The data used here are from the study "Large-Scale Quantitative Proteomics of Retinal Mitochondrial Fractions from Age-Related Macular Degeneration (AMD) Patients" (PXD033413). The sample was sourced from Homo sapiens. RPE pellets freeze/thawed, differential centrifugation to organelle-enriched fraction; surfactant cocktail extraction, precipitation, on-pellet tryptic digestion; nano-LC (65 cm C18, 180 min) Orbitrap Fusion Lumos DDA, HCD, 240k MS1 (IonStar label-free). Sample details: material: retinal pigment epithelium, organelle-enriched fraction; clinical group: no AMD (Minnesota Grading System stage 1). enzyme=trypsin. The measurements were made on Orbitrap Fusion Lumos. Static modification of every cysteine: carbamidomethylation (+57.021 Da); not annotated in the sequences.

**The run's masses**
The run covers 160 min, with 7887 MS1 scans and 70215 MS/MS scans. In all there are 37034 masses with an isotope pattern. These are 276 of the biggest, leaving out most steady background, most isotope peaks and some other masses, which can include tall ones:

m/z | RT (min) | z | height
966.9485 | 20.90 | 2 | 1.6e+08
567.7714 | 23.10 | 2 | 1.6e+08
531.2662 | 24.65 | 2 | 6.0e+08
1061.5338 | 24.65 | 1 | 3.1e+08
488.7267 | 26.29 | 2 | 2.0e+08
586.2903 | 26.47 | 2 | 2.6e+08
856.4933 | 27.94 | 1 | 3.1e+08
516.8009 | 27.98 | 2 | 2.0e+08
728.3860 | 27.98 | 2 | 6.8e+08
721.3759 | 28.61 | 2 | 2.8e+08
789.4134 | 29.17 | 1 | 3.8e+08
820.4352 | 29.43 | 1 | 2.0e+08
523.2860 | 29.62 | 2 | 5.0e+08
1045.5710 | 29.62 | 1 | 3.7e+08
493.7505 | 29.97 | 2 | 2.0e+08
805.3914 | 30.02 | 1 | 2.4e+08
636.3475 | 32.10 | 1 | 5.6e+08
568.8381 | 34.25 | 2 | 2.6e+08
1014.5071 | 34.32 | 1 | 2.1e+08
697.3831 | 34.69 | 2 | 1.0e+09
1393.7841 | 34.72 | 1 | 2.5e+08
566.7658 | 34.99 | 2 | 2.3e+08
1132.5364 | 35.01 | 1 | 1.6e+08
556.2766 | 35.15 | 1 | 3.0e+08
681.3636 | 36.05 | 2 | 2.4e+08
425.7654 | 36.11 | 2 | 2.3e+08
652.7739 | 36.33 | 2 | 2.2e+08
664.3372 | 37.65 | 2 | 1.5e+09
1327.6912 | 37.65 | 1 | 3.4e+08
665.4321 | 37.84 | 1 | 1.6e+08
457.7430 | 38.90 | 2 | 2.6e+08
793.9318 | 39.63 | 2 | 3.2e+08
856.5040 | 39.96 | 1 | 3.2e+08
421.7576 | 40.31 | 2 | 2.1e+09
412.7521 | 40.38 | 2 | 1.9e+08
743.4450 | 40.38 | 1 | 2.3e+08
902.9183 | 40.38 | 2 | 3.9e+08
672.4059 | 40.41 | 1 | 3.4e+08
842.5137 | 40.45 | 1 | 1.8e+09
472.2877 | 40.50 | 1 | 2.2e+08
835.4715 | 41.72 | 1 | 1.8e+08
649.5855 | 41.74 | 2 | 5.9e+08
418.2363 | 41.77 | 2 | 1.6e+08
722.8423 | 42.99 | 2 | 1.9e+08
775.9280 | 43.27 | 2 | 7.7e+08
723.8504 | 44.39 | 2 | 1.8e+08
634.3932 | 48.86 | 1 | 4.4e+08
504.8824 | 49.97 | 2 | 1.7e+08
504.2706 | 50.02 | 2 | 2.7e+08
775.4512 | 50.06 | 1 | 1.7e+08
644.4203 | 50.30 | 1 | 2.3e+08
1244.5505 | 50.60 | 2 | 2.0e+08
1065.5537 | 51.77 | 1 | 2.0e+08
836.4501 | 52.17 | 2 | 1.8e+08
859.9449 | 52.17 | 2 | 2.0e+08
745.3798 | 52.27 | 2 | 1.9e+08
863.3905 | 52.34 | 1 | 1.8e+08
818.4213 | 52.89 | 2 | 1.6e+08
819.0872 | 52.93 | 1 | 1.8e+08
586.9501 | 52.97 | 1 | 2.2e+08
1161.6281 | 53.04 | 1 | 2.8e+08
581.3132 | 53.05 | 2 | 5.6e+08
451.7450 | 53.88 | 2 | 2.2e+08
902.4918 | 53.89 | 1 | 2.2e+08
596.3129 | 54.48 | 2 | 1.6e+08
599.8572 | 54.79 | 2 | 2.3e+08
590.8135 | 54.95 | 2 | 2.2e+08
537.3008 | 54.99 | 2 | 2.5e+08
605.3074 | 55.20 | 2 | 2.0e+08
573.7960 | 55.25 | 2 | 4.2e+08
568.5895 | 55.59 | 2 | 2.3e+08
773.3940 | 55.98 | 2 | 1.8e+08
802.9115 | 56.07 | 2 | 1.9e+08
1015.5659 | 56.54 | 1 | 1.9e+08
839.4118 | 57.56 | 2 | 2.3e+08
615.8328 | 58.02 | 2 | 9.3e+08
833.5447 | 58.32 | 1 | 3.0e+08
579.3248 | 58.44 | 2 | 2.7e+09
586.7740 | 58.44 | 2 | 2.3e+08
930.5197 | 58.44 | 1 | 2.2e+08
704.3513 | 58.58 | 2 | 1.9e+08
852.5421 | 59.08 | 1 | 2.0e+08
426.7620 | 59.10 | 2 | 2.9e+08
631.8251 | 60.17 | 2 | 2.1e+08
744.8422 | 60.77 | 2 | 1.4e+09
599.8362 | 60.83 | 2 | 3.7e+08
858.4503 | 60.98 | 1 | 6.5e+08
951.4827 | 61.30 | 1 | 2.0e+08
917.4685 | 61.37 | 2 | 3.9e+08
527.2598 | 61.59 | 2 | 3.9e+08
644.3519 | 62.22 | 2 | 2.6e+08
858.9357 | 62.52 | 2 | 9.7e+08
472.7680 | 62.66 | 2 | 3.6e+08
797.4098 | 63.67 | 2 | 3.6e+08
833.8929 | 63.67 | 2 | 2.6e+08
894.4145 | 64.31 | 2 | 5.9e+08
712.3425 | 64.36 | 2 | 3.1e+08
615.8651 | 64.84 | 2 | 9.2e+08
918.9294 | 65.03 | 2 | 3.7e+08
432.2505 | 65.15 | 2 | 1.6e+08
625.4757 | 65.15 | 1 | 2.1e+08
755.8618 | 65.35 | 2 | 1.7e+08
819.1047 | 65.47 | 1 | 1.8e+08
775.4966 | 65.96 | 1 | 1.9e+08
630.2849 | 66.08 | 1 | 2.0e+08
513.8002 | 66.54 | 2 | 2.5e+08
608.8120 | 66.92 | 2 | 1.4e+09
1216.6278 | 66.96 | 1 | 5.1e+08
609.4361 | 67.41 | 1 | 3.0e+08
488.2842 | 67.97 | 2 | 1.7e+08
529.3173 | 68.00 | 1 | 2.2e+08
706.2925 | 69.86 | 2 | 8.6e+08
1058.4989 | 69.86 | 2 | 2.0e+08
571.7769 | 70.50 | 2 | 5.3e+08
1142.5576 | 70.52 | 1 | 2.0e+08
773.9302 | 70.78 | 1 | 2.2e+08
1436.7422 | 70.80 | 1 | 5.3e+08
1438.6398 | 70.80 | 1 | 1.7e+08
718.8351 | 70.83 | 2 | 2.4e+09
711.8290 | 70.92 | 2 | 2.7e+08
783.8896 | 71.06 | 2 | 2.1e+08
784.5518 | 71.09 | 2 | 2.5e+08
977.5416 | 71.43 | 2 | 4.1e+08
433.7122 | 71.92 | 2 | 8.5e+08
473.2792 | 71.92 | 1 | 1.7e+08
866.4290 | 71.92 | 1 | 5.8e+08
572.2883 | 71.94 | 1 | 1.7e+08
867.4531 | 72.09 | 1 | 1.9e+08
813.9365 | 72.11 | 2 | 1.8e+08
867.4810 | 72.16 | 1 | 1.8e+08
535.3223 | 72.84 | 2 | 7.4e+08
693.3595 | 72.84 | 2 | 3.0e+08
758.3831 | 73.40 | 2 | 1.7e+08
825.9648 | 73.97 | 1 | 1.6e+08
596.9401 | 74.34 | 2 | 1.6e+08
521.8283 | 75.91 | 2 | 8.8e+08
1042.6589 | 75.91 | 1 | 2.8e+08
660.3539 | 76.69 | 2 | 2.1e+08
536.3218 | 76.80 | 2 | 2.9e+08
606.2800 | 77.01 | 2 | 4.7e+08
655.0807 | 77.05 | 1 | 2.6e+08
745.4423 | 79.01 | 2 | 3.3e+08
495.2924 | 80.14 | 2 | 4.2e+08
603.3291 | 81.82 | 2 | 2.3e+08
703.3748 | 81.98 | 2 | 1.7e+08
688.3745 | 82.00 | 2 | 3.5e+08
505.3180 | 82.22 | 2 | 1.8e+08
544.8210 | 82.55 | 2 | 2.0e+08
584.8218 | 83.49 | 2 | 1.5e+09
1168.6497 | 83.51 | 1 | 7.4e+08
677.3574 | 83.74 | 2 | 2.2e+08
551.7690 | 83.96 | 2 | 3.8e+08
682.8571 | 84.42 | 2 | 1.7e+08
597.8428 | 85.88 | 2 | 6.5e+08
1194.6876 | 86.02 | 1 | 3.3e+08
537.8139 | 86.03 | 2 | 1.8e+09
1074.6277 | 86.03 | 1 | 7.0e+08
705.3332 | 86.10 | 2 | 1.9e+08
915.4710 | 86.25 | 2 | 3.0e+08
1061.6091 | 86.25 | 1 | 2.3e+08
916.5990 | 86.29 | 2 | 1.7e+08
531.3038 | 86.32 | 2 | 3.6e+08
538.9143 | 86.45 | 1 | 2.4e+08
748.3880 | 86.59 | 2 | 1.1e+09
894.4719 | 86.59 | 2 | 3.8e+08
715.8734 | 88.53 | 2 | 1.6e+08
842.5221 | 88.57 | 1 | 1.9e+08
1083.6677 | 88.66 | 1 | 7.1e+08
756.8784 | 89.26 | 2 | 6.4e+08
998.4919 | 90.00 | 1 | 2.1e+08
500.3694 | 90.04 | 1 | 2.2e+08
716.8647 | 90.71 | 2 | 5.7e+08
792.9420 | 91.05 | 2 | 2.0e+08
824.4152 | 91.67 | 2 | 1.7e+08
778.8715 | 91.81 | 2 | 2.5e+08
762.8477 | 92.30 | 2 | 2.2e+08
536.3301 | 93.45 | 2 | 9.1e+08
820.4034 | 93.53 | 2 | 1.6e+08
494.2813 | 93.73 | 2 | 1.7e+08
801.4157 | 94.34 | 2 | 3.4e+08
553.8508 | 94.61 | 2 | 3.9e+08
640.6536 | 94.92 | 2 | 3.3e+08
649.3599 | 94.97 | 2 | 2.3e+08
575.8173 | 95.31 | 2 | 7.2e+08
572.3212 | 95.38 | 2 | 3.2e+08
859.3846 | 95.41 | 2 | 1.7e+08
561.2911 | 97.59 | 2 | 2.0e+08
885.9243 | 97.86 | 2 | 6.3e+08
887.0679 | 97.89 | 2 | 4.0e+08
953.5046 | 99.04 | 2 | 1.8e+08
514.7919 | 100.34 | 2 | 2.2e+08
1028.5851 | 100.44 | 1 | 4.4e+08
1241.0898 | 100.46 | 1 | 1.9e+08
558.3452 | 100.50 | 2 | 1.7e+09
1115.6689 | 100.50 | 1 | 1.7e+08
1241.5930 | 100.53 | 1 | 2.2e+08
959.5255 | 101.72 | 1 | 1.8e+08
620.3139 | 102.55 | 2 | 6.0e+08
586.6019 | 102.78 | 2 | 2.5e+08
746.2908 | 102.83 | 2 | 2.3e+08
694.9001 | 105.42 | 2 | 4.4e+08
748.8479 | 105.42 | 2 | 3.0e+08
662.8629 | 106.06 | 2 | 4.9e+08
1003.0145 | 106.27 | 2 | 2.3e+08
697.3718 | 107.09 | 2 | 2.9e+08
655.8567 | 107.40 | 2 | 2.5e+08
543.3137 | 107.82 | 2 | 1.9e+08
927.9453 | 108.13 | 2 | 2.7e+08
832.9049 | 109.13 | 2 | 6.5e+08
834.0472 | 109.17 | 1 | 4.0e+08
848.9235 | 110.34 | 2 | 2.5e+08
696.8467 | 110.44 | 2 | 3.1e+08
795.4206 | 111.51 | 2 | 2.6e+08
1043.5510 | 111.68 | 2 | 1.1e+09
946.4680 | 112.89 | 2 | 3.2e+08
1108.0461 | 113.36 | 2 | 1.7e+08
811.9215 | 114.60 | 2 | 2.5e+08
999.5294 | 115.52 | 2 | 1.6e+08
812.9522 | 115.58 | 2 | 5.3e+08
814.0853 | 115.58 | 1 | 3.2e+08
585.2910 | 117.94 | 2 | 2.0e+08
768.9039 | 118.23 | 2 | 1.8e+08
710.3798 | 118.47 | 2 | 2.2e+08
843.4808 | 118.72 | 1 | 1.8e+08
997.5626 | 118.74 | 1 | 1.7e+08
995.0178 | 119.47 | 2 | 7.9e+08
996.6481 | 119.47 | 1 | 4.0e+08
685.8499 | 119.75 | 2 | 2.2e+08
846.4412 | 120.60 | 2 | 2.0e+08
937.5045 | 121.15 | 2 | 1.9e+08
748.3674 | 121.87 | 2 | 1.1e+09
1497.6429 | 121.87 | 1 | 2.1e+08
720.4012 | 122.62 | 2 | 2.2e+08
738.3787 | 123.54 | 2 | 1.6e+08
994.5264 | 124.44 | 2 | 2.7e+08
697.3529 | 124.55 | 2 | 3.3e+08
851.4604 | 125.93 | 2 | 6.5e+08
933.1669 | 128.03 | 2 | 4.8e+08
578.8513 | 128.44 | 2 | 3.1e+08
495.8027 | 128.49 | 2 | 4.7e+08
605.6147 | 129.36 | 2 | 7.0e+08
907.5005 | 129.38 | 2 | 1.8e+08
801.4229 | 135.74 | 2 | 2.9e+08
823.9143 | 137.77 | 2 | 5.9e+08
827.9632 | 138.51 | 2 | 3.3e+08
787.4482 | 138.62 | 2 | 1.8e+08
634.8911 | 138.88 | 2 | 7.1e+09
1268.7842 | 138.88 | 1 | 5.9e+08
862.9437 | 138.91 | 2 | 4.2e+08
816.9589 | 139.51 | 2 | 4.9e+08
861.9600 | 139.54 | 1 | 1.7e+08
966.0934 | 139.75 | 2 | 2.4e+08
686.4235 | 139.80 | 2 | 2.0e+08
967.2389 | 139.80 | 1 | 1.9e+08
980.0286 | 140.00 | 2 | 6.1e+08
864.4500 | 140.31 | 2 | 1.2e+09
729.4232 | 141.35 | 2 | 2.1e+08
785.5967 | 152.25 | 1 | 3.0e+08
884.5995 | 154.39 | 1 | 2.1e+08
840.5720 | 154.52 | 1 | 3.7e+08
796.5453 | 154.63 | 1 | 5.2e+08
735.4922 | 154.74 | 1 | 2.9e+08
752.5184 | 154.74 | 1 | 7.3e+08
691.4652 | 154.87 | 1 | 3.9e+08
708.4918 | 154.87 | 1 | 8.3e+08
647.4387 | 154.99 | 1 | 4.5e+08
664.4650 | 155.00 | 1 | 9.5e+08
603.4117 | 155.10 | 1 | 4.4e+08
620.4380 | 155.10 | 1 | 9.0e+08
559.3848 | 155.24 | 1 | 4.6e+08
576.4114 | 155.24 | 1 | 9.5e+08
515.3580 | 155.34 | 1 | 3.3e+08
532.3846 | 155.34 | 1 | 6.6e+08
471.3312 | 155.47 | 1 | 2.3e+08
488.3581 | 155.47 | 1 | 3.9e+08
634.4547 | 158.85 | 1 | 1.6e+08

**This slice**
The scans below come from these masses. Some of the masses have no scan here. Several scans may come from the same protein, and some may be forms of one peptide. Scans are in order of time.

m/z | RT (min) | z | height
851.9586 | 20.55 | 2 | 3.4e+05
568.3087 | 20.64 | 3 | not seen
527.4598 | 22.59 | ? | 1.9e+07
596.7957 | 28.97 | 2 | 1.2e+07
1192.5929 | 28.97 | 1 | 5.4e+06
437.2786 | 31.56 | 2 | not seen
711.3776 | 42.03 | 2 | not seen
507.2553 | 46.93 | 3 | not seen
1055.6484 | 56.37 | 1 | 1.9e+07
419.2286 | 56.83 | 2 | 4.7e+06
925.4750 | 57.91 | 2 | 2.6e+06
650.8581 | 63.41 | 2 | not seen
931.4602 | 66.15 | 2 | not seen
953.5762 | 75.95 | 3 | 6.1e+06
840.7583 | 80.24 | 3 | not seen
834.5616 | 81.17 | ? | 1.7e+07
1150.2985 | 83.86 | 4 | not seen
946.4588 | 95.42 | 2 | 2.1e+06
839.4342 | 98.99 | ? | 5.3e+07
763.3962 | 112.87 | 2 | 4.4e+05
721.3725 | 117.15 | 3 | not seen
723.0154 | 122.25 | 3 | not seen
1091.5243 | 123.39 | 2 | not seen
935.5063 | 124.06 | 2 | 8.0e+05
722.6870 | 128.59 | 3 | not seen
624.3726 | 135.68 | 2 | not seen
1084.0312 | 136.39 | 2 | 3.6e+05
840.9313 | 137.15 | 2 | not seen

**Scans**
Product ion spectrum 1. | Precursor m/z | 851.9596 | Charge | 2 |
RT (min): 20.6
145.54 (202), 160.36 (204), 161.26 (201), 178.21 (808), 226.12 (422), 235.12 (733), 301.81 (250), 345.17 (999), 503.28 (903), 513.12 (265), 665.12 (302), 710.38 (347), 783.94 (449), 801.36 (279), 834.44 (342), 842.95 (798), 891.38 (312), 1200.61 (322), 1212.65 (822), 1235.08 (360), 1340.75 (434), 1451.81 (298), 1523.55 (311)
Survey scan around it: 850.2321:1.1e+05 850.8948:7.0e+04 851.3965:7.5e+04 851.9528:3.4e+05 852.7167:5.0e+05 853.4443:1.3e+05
Match: HPQKPAPHAVHPTGTK (90%)
Protein: Solute carrier family 66 member 2 (SLC66A2, Q8N2U9)
Fragment ions:
- 503.28: y5+
- 1212.65: y12+
- 1340.75: y13+
- 235.12: b2+
- 345.17: b3-H2O+
- 842.95: prec-H2O++
- 226.12: internal-PQ

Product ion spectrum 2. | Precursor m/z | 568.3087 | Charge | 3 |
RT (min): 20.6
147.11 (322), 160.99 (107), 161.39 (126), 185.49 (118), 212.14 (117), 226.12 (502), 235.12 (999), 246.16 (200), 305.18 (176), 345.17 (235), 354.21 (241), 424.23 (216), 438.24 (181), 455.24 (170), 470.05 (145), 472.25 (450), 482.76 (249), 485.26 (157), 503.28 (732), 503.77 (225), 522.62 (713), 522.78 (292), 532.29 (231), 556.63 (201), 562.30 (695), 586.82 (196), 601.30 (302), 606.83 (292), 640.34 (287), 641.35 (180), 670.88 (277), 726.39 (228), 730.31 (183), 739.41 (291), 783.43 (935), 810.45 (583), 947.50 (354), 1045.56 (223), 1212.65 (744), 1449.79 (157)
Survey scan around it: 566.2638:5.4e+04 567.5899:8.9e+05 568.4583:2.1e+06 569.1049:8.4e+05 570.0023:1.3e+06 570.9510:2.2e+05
The same neutral mass as scan 1, at another charge and at about the same time. The peaks in common include that scan's b2+, y5+ and y12+.
Match: HPQKPAPHAVHPTGTK (99%)
Protein: Solute carrier family 66 member 2 (SLC66A2, Q8N2U9)
Fragment ions:
- 147.11: y1+
- 305.18: y3+
- 503.28: y5+
- 640.34: y6+
- 739.41: y7+
- 810.45: y8+
- 947.50: y9+
- 522.78: y10++
- 1212.65: y12+
- 606.83: y12++
- 670.88: y13++
- 783.43: y15++
- 522.62: y15+++
- 235.12: b2+
- 482.76: b9++
- 532.29: b10++
- 485.26: y5-H2O+
- 726.39: y14-NH3++
- 345.17: b3-H2O+
- 641.35: b6-H2O+
- 438.24: b8-H2O++
- 1045.56: b10-H2O+
- 562.30: prec-H2O+++
- 226.12: internal-PQ
- 354.21: internal-PQK

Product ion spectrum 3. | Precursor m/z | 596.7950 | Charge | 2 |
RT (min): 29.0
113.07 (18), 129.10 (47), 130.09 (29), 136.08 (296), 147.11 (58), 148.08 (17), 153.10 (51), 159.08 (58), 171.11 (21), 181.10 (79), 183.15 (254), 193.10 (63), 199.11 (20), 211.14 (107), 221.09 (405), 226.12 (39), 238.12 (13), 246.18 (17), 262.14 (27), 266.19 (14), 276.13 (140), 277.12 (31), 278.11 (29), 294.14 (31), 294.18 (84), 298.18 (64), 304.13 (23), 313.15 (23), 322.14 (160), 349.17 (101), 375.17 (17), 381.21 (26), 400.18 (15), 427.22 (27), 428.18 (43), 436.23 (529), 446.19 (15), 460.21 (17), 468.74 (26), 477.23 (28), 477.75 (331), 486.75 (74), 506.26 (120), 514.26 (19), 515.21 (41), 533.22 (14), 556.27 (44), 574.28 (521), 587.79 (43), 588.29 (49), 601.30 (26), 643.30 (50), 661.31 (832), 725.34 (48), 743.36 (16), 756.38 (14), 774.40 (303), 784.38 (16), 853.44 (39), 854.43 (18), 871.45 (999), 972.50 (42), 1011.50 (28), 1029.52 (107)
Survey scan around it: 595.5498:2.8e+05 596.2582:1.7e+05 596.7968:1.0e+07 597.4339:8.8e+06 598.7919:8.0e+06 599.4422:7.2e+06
Match: YGTPISPQSDK (99%)
Protein: Lecithin retinol acyltransferase (LRAT, O95237)
Fragment ions:
- 147.11: y1+
- 262.14: y2+
- 349.17: y3+
- 477.23: y4+
- 574.28: y5+
- 661.31: y6+
- 774.40: y7+
- 871.45: y8+
- 436.23: y8++
- 972.50: y9+
- 486.75: y9++
- 1029.52: y10+
- 221.09: b2+
- 322.14: b3+
- 129.10: y1-H2O+
- 130.09: y1-NH3+
- 460.21: y4-NH3+
- 556.27: y5-H2O+
- 643.30: y6-H2O+
- 756.38: y7-H2O+
- 853.44: y8-H2O+
- 854.43: y8-NH3+
- 427.22: y8-H2O++
- 477.75: y9-H2O++
- 1011.50: y10-H2O+
- 506.26: y10-H2O++
- 304.13: b3-H2O+
- 514.26: b5-H2O+
- 601.30: b6-H2O+
- 193.10: a2+
- 294.14: a3+
- 587.79: prec-H2O++
- 159.08: internal-GT
- 171.11: internal-TP-CO
- 181.10: internal-TP-H2O
- 183.15: internal-PI-CO
- 199.11: internal-TP
- 211.14: internal-PI
- 226.12: internal-PQ
- 298.18: internal-PIS
- 313.15: internal-SPQ
- 400.18: internal-SPQS
- 428.18: internal-PQSD
- 136.08: Y immonium
- 588.29: prec-H2O++ iso1

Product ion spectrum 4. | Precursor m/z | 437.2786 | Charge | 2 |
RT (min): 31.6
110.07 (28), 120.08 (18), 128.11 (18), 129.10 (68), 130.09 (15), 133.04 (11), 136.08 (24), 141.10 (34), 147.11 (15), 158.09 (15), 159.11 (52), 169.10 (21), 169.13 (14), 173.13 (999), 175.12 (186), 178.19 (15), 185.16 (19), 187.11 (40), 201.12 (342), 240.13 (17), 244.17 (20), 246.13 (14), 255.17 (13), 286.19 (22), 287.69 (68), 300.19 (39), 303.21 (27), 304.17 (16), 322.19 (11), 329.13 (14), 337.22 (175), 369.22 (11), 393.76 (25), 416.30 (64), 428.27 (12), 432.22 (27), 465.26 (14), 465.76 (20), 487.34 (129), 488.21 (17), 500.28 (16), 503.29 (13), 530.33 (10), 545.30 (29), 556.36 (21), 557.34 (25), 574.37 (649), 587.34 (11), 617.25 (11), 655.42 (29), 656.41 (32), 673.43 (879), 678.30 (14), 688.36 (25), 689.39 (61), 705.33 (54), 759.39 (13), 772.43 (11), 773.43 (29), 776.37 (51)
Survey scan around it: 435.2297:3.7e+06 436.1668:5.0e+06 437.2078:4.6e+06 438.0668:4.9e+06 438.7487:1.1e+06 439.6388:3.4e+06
Match: SIVSALKR (99%)
Protein: Complement C5 (C5, P01031)
Fragment ions:
- 175.12: y1+
- 303.21: y2+
- 416.30: y3+
- 487.34: y4+
- 244.17: y4++
- 574.37: y5+
- 287.69: y5++
- 673.43: y6+
- 337.22: y6++
- 393.76: y7++
- 201.12: b2+
- 300.19: b3+
- 158.09: y1-NH3+
- 286.19: y2-NH3+
- 556.36: y5-H2O+
- 557.34: y5-NH3+
- 655.42: y6-H2O+
- 656.41: y6-NH3+
- 369.22: b4-H2O+
- 173.13: a2+
- 159.11: internal-VS-CO
- 169.10: internal-VS-H2O
- 187.11: internal-VS

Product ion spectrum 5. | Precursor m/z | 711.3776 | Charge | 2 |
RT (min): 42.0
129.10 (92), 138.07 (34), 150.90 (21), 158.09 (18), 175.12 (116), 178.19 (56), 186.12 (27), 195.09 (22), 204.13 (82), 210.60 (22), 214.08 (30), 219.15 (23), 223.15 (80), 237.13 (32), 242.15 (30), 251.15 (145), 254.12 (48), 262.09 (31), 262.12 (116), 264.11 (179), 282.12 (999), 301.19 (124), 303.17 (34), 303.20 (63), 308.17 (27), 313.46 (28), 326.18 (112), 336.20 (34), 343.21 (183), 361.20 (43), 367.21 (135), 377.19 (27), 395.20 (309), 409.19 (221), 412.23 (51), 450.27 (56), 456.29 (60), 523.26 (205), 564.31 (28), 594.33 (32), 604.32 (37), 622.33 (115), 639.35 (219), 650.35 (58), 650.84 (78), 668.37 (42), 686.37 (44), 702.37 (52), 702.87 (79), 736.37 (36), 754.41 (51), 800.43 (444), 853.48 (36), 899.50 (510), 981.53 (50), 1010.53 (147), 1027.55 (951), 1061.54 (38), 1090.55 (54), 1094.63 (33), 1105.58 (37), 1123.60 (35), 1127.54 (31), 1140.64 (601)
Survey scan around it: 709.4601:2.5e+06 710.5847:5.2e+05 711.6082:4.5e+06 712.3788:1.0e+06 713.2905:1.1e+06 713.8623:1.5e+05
Match: SGHLQVNT(fo)TLPAR (45%); SGHLQVNTT(fo)LPAR (45%)
Protein: RPE-retinal G protein-coupled receptor (RGR, P47804)
Fragment ions for the leading candidate:
- 175.12: y1+
- 343.21: y3+
- 456.29: y4+
- 800.43: y7+
- 899.50: y8+
- 1027.55: y9+
- 1140.64: y10+
- 639.35: y11++
- 282.12: b3+
- 395.20: b4+
- 523.26: b5+
- 622.33: b6+
- 736.37: b7+
- 158.09: y1-NH3+
- 326.18: y3-NH3+
- 668.37: y6-H2O+
- 1010.53: y9-NH3+
- 1123.60: y10-NH3+
- 264.11: b3-H2O+
- 377.19: b4-H2O+
- 604.32: b6-H2O+
- 1061.54: b10-H2O+
- 254.12: a3+
- 367.21: a4+
- 594.33: a6+
- 702.37: prec-H2O++
- 702.87: prec-NH3++
- 195.09: internal-GH
- 223.15: internal-HL-CO
- 242.15: internal-LQ
- 251.15: internal-HL

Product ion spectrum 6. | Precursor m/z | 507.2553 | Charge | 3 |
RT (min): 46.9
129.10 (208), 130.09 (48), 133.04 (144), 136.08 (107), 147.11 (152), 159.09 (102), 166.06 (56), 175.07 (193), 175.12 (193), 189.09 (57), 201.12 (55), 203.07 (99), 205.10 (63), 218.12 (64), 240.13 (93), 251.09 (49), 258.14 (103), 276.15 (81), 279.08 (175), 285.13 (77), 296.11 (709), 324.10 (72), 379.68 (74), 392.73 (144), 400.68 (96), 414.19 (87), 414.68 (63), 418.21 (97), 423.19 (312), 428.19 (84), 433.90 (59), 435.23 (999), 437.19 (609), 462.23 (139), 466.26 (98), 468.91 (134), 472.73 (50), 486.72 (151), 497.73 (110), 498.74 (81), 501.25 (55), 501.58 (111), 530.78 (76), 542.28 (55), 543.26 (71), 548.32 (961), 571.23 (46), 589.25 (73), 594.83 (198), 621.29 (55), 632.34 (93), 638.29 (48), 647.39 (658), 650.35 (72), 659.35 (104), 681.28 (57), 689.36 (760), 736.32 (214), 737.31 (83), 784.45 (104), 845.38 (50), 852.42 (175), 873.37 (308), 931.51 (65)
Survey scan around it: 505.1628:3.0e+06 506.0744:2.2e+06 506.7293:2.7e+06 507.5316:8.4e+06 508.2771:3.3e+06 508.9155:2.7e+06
Match: DSEKEFHVLPYR (99%)
Protein: Protein odr-4 homolog (ODR4, Q5SWX8)
Fragment ions:
- 175.12: y1+
- 435.23: y3+
- 218.12: y3++
- 548.32: y4+
- 647.39: y5+
- 784.45: y6+
- 392.73: y6++
- 931.51: y7+
- 466.26: y7++
- 530.78: y8++
- 594.83: y9++
- 659.35: y10++
- 468.91: y11+++
- 203.07: b2+
- 589.25: b5+
- 736.32: b6+
- 873.37: b7+
- 437.19: b7++
- 486.72: b8++
- 543.26: b9++
- 418.21: y3-NH3+
- 650.35: y10-H2O++
- 571.23: b5-H2O+
- 428.19: b7-H2O++
- 175.07: a2+
- 845.38: a7+
- 501.25: prec-H2O+++
- 501.58: prec-NH3+++
- 240.13: internal-EK-H2O
- 258.14: internal-EK
- 285.13: internal-FH
- 542.28: internal-KEFH
- 136.08: Y immonium
Likely co-fragmented peptide: CYGGLWEK (2+), giving y1+ 147.11, y2+ 276.15, b2+ 324.10, y3+ 462.23, y5+ 632.34, y6+ 689.36, b6+ 737.31, y7+ 852.42

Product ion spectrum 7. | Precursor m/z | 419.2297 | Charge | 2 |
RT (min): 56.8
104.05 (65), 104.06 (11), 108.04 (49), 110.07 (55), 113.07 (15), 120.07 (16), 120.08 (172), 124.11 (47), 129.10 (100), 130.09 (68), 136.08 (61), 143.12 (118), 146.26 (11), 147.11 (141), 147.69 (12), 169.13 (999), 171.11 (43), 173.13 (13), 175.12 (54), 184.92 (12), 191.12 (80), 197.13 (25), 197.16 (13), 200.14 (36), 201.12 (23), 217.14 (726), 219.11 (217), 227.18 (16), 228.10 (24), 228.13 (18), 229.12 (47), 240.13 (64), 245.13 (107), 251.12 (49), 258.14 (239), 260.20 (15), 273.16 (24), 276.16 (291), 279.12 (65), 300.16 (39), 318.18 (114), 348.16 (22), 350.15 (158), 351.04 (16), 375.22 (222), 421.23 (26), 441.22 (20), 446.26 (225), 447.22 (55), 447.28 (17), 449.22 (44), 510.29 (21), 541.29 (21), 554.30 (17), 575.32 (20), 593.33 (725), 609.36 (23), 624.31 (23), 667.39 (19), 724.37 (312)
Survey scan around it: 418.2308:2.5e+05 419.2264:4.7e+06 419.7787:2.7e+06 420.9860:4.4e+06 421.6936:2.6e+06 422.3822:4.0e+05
Match: LMFAVEK (99%)
Protein: Protein odr-4 homolog (ODR4, Q5SWX8)
Fragment ions:
- 147.11: y1+
- 276.16: y2+
- 375.22: y3+
- 446.26: y4+
- 593.33: y5+
- 724.37: y6+
- 245.13: b2+
- 129.10: y1-H2O+
- 130.09: y1-NH3+
- 258.14: y2-H2O+
- 575.32: y5-H2O+
- 217.14: a2+
- 143.12: internal-AV-CO
- 171.11: internal-AV
- 191.12: internal-FA-CO
- 201.12: internal-VE-CO
- 219.11: internal-FA
- 229.12: internal-VE
- 251.12: internal-MF-CO
- 279.12: internal-MF
- 300.16: internal-AVE
- 318.18: internal-FAV
- 350.15: internal-MFA
- 447.22: internal-FAVE
- 449.22: internal-MFAV
- 104.05: M immonium
- 120.08: F immonium

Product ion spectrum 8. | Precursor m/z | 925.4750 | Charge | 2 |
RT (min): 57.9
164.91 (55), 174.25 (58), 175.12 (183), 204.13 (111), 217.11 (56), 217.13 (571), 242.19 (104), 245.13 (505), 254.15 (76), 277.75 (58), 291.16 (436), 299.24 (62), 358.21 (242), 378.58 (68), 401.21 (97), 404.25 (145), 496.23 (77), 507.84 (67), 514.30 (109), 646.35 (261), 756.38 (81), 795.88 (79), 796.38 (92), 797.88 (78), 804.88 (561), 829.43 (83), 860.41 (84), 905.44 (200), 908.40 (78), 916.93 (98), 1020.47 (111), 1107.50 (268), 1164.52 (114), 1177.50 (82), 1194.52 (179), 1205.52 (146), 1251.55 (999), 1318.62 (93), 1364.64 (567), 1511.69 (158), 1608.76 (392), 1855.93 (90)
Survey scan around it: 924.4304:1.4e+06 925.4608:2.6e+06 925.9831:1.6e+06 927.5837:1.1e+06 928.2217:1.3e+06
Match: LKPFLGSSDCVNQISGK (99%)
Protein: Oxysterol-binding protein-related protein 8 (OSBPL8, Q9BZF1)
Fragment ions:
- 204.13: y2+
- 291.16: y3+
- 404.25: y4+
- 646.35: y6+
- 905.44: y8+
- 1020.47: y9+
- 1107.50: y10+
- 1194.52: y11+
- 1251.55: y12+
- 1364.64: y13+
- 1511.69: y14+
- 1608.76: y15+
- 804.88: y15++
- 242.19: b2+
- 1318.62: b12+
- 514.30: y5-H2O+
- 1177.50: y11-NH3+
- 795.88: y15-H2O++
- 796.38: y15-NH3++
- 860.41: y16-NH3++
- 217.13: internal-PF-CO
- 245.13: internal-PF
- 358.21: internal-PFL

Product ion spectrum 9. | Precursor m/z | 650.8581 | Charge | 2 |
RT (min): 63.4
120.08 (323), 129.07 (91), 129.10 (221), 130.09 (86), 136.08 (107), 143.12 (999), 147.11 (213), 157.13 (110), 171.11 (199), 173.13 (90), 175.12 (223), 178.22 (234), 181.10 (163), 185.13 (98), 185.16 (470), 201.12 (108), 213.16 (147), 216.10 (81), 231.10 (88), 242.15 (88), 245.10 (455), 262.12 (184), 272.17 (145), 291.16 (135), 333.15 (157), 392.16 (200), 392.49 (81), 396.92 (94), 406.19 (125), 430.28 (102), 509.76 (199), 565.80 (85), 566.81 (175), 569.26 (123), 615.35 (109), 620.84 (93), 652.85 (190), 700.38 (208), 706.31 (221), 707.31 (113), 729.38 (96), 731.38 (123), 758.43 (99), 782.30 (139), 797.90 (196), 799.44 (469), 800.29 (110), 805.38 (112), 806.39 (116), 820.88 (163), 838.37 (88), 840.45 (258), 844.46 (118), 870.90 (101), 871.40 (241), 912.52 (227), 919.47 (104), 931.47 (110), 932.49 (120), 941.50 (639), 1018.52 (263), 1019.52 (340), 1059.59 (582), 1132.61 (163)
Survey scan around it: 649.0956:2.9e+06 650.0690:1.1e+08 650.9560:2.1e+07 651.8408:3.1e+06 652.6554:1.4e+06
Match: none found

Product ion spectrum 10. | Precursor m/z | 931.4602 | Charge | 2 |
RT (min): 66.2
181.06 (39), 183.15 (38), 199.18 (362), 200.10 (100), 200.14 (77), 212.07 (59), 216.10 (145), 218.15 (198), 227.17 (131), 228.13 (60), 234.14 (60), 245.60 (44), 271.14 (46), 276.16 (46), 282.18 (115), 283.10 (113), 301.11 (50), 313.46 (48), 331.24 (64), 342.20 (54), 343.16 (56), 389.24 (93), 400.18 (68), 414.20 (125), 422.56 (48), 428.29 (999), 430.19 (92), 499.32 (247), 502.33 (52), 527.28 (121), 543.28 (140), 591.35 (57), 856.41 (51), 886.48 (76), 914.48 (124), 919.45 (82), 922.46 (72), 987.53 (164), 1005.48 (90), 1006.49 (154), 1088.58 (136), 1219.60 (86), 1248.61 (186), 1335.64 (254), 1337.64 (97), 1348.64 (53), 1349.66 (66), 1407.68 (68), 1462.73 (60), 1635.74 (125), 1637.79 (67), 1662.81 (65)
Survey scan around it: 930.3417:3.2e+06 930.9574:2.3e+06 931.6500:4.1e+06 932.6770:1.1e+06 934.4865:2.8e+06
Match: IIS(fo)NASCTTNCLAPLAK (90%)
Protein: Glyceraldehyde-3-phosphate dehydrogenase (GAPDH, P04406)
Fragment ions:
- 218.15: y2+
- 331.24: y3+
- 428.29: y4+
- 499.32: y5+
- 886.48: y8+
- 987.53: y9+
- 1088.58: y10+
- 1248.61: y11+
- 1335.64: y12+
- 1635.74: y15+
- 227.17: b2+
- 342.20: b3+
- 527.28: b5+
- 200.14: y2-H2O+
- 199.18: a2+
- 922.46: prec-H2O++
- 216.10: internal-TN
- 282.18: internal-LAP
- 283.10: internal-S(fo)NA-H2O
- 301.11: internal-S(fo)NA
- 343.16: internal-IS(fo)N
- 414.20: internal-IS(fo)NA

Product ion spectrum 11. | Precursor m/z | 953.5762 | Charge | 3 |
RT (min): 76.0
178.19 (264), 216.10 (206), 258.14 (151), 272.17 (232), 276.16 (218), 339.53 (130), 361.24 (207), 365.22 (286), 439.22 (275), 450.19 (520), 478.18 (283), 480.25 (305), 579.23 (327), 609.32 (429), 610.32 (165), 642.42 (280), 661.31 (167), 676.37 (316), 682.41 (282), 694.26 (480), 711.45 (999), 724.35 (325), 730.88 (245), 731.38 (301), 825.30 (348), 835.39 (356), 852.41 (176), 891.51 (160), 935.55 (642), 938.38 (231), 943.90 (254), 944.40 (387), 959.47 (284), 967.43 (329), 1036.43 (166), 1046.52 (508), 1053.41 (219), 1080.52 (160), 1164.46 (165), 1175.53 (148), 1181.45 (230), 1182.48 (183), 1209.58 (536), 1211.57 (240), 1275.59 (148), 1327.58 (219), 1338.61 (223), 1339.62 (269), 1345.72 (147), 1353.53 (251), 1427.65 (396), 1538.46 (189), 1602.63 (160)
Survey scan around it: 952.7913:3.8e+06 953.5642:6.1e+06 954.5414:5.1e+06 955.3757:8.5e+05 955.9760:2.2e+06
Match: no reliable match

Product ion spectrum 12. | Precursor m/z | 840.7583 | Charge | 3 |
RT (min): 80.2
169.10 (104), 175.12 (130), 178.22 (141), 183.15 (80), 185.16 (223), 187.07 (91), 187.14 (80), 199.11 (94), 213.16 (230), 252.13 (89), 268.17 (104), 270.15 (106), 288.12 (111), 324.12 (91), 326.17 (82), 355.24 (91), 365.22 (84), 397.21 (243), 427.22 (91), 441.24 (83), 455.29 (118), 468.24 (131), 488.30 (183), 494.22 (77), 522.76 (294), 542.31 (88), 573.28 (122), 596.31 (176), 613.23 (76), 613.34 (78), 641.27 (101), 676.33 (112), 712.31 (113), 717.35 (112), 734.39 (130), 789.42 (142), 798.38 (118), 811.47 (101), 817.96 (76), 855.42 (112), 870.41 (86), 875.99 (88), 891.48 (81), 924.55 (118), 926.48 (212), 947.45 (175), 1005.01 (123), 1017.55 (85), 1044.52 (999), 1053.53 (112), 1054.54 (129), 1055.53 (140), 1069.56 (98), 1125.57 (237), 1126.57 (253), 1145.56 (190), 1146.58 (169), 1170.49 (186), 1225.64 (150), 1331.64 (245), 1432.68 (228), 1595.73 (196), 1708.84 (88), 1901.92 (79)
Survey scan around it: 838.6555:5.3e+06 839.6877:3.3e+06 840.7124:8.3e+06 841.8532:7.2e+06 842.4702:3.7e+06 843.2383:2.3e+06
Match: none found

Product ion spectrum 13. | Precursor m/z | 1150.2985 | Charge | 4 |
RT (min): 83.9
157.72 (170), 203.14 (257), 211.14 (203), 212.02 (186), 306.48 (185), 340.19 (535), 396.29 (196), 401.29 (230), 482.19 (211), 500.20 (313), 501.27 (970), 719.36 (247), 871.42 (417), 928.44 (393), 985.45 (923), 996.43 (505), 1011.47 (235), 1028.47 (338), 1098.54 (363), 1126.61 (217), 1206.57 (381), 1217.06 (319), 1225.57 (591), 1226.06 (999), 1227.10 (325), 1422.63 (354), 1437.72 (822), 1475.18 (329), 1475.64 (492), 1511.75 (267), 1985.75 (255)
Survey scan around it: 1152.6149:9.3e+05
Match: no confident match

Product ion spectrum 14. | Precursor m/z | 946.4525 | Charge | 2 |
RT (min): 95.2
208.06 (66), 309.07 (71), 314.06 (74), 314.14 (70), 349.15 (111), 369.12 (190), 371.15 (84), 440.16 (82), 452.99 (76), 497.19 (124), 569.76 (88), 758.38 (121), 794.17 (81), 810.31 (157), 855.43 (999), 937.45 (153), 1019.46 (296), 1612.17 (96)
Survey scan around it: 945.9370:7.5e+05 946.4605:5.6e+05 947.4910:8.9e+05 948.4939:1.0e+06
Match: no peptide assigned

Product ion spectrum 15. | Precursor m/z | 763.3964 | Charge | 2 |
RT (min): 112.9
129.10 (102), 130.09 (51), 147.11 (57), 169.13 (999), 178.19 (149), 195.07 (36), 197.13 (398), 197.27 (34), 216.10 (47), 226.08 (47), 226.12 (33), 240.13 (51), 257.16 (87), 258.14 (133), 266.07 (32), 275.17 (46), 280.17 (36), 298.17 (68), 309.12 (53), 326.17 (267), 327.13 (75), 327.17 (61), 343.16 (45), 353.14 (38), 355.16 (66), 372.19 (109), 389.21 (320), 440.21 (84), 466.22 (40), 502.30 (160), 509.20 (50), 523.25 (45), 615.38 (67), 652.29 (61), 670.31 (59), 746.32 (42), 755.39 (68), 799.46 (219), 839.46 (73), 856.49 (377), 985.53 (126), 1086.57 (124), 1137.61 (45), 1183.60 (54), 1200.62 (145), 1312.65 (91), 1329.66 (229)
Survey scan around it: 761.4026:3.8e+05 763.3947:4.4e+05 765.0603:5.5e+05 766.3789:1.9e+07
Match: PVENTEGPSLLNQK (99%)
Protein: Solute carrier family 2, facilitated glucose transporter member 12 (SLC2A12, Q8TD20)
Fragment ions:
- 147.11: y1+
- 275.17: y2+
- 389.21: y3+
- 502.30: y4+
- 615.38: y5+
- 799.46: y7+
- 856.49: y8+
- 985.53: y9+
- 1086.57: y10+
- 1200.62: y11+
- 1329.66: y12+
- 197.13: b2+
- 326.17: b3+
- 440.21: b4+
- 670.31: b6+
- 129.10: y1-H2O+
- 130.09: y1-NH3+
- 257.16: y2-H2O+
- 258.14: y2-NH3+
- 372.19: y3-NH3+
- 839.46: y8-NH3+
- 1183.60: y11-NH3+
- 1312.65: y12-NH3+
- 523.25: b5-H2O+
- 652.29: b6-H2O+
- 169.13: a2+
- 298.17: a3+
- 216.10: internal-NT
- 343.16: internal-VEN

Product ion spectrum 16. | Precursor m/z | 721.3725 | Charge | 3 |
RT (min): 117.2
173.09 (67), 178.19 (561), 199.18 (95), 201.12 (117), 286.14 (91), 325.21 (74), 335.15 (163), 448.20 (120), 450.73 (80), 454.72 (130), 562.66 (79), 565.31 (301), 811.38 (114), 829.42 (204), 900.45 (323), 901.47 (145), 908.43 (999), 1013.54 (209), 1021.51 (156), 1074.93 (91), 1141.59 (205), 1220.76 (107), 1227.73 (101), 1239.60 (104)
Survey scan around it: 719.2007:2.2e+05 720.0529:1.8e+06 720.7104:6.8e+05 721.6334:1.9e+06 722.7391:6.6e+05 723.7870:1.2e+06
Match: FLRDPAEALQLPMDYVQR (90%)
Protein: Phenylalanine--tRNA ligase alpha subunit (FARSA, Q9Y285)
Fragment ions:
- 565.31: y4+
- 811.38: y6+
- 908.43: y7+
- 454.72: y7++
- 1021.51: y8+
- 829.42: b7+
- 900.45: b8+
- 450.73: b8++
- 1013.54: b9+
- 1141.59: b10+

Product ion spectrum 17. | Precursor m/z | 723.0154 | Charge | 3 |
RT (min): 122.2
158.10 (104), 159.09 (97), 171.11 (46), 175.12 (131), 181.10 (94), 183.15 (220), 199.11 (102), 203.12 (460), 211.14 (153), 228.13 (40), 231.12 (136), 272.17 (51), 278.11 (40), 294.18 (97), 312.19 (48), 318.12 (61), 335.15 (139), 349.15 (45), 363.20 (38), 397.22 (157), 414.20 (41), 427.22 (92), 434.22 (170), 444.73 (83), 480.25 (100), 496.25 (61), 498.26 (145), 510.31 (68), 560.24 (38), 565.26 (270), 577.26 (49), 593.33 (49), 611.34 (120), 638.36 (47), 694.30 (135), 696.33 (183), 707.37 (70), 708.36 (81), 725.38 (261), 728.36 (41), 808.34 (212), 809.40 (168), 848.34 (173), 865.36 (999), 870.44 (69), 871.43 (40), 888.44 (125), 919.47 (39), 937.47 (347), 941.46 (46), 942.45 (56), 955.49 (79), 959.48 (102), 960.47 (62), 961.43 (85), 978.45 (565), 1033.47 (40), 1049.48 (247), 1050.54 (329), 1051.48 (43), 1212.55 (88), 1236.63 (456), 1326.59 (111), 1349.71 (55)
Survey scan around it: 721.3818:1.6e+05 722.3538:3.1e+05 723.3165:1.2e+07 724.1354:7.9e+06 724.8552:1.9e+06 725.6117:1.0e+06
Match: MVPTIN(deam)AINYALGNEMVCR (90%)
Protein: RPE-retinal G protein-coupled receptor (RGR, P47804)
Fragment ions:
- 175.12: y1+
- 335.15: y2+
- 434.22: y3+
- 565.26: y4+
- 694.30: y5+
- 808.34: y6+
- 865.36: y7+
- 978.45: y8+
- 1049.48: y9+
- 1212.55: y10+
- 1326.59: y11+
- 231.12: b2+
- 728.36: b7+
- 955.49: b9+
- 318.12: y2-NH3+
- 848.34: y7-NH3+
- 961.43: y8-NH3+
- 937.47: b9-H2O+
- 203.12: a2+
- 171.11: internal-LG
- 181.10: internal-PT-H2O
- 199.11: internal-PT
- 228.13: internal-IN
- 278.11: internal-NY
- 294.18: internal-PTI-H2O
- 312.19: internal-PTI
- 349.15: internal-NYA
- 414.20: internal-N(deam)AIN
- 427.22: internal-PTIN(deam)
- 498.26: internal-PTIN(deam)A
- 611.34: internal-PTIN(deam)AI

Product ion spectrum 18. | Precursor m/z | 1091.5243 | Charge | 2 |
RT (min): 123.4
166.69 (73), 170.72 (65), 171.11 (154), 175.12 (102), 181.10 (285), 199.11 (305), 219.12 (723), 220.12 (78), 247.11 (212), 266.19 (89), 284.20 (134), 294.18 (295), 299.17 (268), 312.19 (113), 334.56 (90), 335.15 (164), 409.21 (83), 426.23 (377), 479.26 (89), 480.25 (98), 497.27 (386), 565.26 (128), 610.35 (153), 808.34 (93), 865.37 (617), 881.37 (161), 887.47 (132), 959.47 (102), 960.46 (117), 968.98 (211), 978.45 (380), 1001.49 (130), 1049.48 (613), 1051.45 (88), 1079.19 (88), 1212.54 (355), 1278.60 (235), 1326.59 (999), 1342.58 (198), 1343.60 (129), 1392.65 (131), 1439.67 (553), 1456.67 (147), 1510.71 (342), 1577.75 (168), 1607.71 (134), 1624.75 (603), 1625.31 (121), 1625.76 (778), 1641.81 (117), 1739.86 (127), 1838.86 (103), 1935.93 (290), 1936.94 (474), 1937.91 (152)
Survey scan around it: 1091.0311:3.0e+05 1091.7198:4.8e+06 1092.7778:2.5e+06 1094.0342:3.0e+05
Against scan 17, the neutral mass is about 15.01 Da heavier. Shared peaks include that scan's y2+, y4+, y6+, y7+, y8+, y9+, y10+ and y11+.
Match: M(ox)VPTINAINYALGNEMVCR (99%)
Protein: RPE-retinal G protein-coupled receptor (RGR, P47804)
Fragment ions:
- 175.12: y1+
- 335.15: y2+
- 565.26: y4+
- 808.34: y6+
- 865.37: y7+
- 978.45: y8+
- 1049.48: y9+
- 1212.54: y10+
- 1326.59: y11+
- 1439.67: y12+
- 1510.71: y13+
- 1624.75: y14+
- 1935.93: y17+
- 247.11: b2+
- 1607.71: y14-NH3+
- 959.47: y17-H2O++
- 219.12: a2+
- 171.11: internal-LG
- 181.10: internal-PT-H2O
- 199.11: internal-PT
- 294.18: internal-PTI-H2O
- 299.17: internal-INA
- 312.19: internal-PTI
- 426.23: internal-PTIN
- 497.27: internal-PTINA
- 610.35: internal-PTINAI
- 1625.76: y14+ iso1
- 1936.94: y17+ iso1

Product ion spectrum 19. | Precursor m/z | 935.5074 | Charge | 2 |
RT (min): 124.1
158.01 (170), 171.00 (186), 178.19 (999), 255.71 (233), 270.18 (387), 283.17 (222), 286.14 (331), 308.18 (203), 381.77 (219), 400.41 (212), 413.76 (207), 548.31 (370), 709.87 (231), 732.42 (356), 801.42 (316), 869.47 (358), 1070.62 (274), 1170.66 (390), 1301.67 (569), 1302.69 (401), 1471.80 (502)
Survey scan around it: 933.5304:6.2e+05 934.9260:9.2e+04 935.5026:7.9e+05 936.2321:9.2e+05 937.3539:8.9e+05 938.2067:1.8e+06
Match: GIVEGLMTTVHAITATQK (90%)
Protein: Glyceraldehyde-3-phosphate dehydrogenase (GAPDH, P04406)
Fragment ions:
- 548.31: y5+
- 732.42: y7+
- 869.47: y8+
- 1170.66: y11+
- 1301.67: y12+
- 1471.80: y14+
- 270.18: b3+
- 801.42: b8+
- 286.14: internal-VEG

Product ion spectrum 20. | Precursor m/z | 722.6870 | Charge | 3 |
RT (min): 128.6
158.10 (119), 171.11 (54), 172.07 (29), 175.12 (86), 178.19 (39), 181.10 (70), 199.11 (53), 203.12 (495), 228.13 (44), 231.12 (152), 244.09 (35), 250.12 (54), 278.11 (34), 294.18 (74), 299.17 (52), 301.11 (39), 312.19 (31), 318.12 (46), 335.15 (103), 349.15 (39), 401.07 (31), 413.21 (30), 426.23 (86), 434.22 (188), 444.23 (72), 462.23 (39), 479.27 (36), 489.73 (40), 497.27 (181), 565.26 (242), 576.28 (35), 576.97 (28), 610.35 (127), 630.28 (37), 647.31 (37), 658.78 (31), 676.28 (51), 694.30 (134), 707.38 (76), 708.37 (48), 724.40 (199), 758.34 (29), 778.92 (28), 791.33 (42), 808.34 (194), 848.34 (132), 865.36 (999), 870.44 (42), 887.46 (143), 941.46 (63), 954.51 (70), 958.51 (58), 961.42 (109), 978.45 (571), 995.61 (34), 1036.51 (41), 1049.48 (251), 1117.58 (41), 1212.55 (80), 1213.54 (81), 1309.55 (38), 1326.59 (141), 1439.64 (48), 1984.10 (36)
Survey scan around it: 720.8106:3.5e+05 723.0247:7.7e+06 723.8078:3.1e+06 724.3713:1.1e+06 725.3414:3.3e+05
Compared with scan 17, the neutral mass is about 0.99 Da lighter. Recurring here: that scan's y4+, y5+, y6+, y7+, y8+, y9+, y10+ and y11+. Shifted by that mass: scan 17's b9+ to 954.51.
Match: MVPTINAINYALGNEMVCR (99%)
Protein: RPE-retinal G protein-coupled receptor (RGR, P47804)
Fragment ions:
- 175.12: y1+
- 335.15: y2+
- 434.22: y3+
- 565.26: y4+
- 694.30: y5+
- 808.34: y6+
- 865.36: y7+
- 978.45: y8+
- 489.73: y8++
- 1049.48: y9+
- 1212.55: y10+
- 1326.59: y11+
- 231.12: b2+
- 954.51: b9+
- 1117.58: b10+
- 318.12: y2-NH3+
- 676.28: y5-H2O+
- 791.33: y6-NH3+
- 848.34: y7-NH3+
- 961.42: y8-NH3+
- 1309.55: y11-NH3+
- 203.12: a2+
- 171.11: internal-LG
- 172.07: internal-GN
- 181.10: internal-PT-H2O
- 199.11: internal-PT
- 228.13: internal-IN
- 244.09: internal-NE
- 250.12: internal-NY-CO
- 278.11: internal-NY
- 294.18: internal-PTI-H2O
- 299.17: internal-INA
- 301.11: internal-GNE
- 312.19: internal-PTI
- 349.15: internal-NYA
- 413.21: internal-NAIN
- 426.23: internal-PTIN
- 462.23: internal-AINY
- 497.27: internal-PTINA
- 610.35: internal-PTINAI

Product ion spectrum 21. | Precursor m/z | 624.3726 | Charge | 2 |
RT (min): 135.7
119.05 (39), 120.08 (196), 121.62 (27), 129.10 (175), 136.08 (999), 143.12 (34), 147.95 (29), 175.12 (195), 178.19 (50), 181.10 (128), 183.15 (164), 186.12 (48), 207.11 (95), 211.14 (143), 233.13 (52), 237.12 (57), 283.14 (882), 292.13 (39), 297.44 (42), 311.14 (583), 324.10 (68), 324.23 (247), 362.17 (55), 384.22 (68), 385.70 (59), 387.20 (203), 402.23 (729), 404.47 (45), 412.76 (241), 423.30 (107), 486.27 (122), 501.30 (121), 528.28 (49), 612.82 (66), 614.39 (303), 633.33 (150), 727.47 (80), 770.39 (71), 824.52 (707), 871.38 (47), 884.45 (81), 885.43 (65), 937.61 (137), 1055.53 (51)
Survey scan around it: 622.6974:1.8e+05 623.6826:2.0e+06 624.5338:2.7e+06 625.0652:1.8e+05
Match: FYLPILVPSAK (99%)
Protein: Glycosyltransferase 8 domain-containing protein 1 (GLT8D1, Q68CQ7)
Fragment ions:
- 402.23: y4+
- 501.30: y5+
- 614.39: y6+
- 727.47: y7+
- 824.52: y8+
- 412.76: y8++
- 937.61: y9+
- 311.14: b2+
- 129.10: y1-H2O+
- 384.22: y4-H2O+
- 283.14: a2+
- 183.15: internal-LP-CO
- 211.14: internal-LP
- 324.23: internal-LPI
- 423.30: internal-PILV
- 120.08: F immonium
- 136.08: Y immonium
Likely co-fragmented peptide: YCGKPYTYAYGLGLNHFVPDR (4+), giving y1+ 175.12, b2+ 324.10, y3+ 387.20, y4+ 486.27, y5+ 633.33, y6+ 770.39

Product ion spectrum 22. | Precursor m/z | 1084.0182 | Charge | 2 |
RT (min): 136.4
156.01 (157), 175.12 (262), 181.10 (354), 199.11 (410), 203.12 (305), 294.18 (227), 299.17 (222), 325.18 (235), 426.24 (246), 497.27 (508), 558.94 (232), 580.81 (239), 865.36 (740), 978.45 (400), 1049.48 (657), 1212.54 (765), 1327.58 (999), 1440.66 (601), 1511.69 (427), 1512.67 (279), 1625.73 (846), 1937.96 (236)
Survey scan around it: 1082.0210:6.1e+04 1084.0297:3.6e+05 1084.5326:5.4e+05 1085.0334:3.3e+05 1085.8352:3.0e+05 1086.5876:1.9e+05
The same neutral mass as scan 17, in a different charge state, but 14 min later. A modification may sit on another residue here, which would move the fragments between the two sites. Shared peaks include that scan's y1+, y7+, y8+, y9+ and y10+.
Match: MVPTINAIN(deam)YALGNEMVCR (99%)
Protein: RPE-retinal G protein-coupled receptor (RGR, P47804)
Fragment ions:
- 175.12: y1+
- 865.36: y7+
- 978.45: y8+
- 1049.48: y9+
- 1212.54: y10+
- 1327.58: y11+
- 1440.66: y12+
- 1511.69: y13+
- 1625.73: y14+
- 203.12: a2+
- 181.10: internal-PT-H2O
- 199.11: internal-PT
- 299.17: internal-INA
- 497.27: internal-PTINA

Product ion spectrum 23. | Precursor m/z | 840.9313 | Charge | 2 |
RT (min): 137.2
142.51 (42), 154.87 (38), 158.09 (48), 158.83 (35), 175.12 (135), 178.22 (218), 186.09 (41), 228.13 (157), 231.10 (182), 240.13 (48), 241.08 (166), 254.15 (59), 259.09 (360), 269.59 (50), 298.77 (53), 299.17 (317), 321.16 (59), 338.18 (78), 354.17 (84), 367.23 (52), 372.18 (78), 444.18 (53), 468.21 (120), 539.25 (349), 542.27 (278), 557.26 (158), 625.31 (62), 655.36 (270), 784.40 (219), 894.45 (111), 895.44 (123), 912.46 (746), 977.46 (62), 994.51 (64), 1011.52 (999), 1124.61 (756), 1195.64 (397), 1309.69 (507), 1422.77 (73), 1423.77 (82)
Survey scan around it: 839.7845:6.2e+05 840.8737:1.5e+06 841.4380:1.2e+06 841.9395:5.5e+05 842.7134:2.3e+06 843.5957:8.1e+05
Match: EEINALVQELGFYR (99%)
Protein: Selenoprotein M (SELENOM, Q8WWX9)
Fragment ions:
- 175.12: y1+
- 338.18: y2+
- 542.27: y4+
- 655.36: y5+
- 784.40: y6+
- 912.46: y7+
- 1011.52: y8+
- 1124.61: y9+
- 1195.64: y10+
- 1309.69: y11+
- 1422.77: y12+
- 259.09: b2+
- 372.18: b3+
- 557.26: b5+
- 158.09: y1-NH3+
- 321.16: y2-NH3+
- 894.45: y7-H2O+
- 241.08: b2-H2O+
- 354.17: b3-H2O+
- 539.25: b5-H2O+
- 231.10: a2+
- 186.09: internal-NA
- 228.13: internal-IN
- 299.17: internal-INA
- 1423.77: y12+ iso1

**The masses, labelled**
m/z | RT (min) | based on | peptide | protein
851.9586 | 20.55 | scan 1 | HPQKPAPHAVHPTGTK | SLC66A2
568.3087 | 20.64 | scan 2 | HPQKPAPHAVHPTGTK | SLC66A2
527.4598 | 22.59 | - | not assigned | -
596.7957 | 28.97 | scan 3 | YGTPISPQSDK | LRAT
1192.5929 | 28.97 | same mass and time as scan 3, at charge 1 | YGTPISPQSDK | LRAT
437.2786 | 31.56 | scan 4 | SIVSALKR | C5
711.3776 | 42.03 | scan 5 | SGHLQVNT(fo)TLPAR (site uncertain) | RGR
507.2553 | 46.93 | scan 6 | DSEKEFHVLPYR | ODR4
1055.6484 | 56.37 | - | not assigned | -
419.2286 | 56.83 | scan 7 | LMFAVEK | ODR4
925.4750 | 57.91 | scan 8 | LKPFLGSSDCVNQISGK | OSBPL8
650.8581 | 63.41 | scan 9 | not assigned | -
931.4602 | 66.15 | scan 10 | IIS(fo)NASCTTNCLAPLAK | GAPDH
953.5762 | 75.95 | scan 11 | not assigned | -
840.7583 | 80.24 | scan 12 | not assigned | -
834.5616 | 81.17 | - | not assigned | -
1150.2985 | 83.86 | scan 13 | not assigned | -
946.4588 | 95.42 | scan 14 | not assigned | -
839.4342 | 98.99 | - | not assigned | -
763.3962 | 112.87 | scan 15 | PVENTEGPSLLNQK | SLC2A12
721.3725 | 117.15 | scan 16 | FLRDPAEALQLPMDYVQR | FARSA
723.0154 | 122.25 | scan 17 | MVPTIN(deam)AINYALGNEMVCR | RGR
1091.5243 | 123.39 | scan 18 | M(ox)VPTINAINYALGNEMVCR | RGR
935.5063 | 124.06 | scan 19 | GIVEGLMTTVHAITATQK | GAPDH
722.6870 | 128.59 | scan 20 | MVPTINAINYALGNEMVCR | RGR
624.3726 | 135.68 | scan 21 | FYLPILVPSAK | GLT8D1
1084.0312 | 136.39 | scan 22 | MVPTINAIN(deam)YALGNEMVCR | RGR
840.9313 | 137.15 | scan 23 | EEINALVQELGFYR | SELENOM

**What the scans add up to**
- Scans 5, 17, 18, 20 and 22: 2 peptides of RPE-retinal G protein-coupled receptor (RGR, P47804). These scans cover residues 206-218 and 256-274 of its 291 residues.
- Scans 6 and 7: 2 peptides of Protein odr-4 homolog (ODR4, Q5SWX8). These scans cover residues 111-117 and 334-345 of its 454 residues.
- Scans 10 and 19: 2 peptides of Glyceraldehyde-3-phosphate dehydrogenase (GAPDH, P04406). These scans cover residues 146-162 and 169-186 of its 335 residues.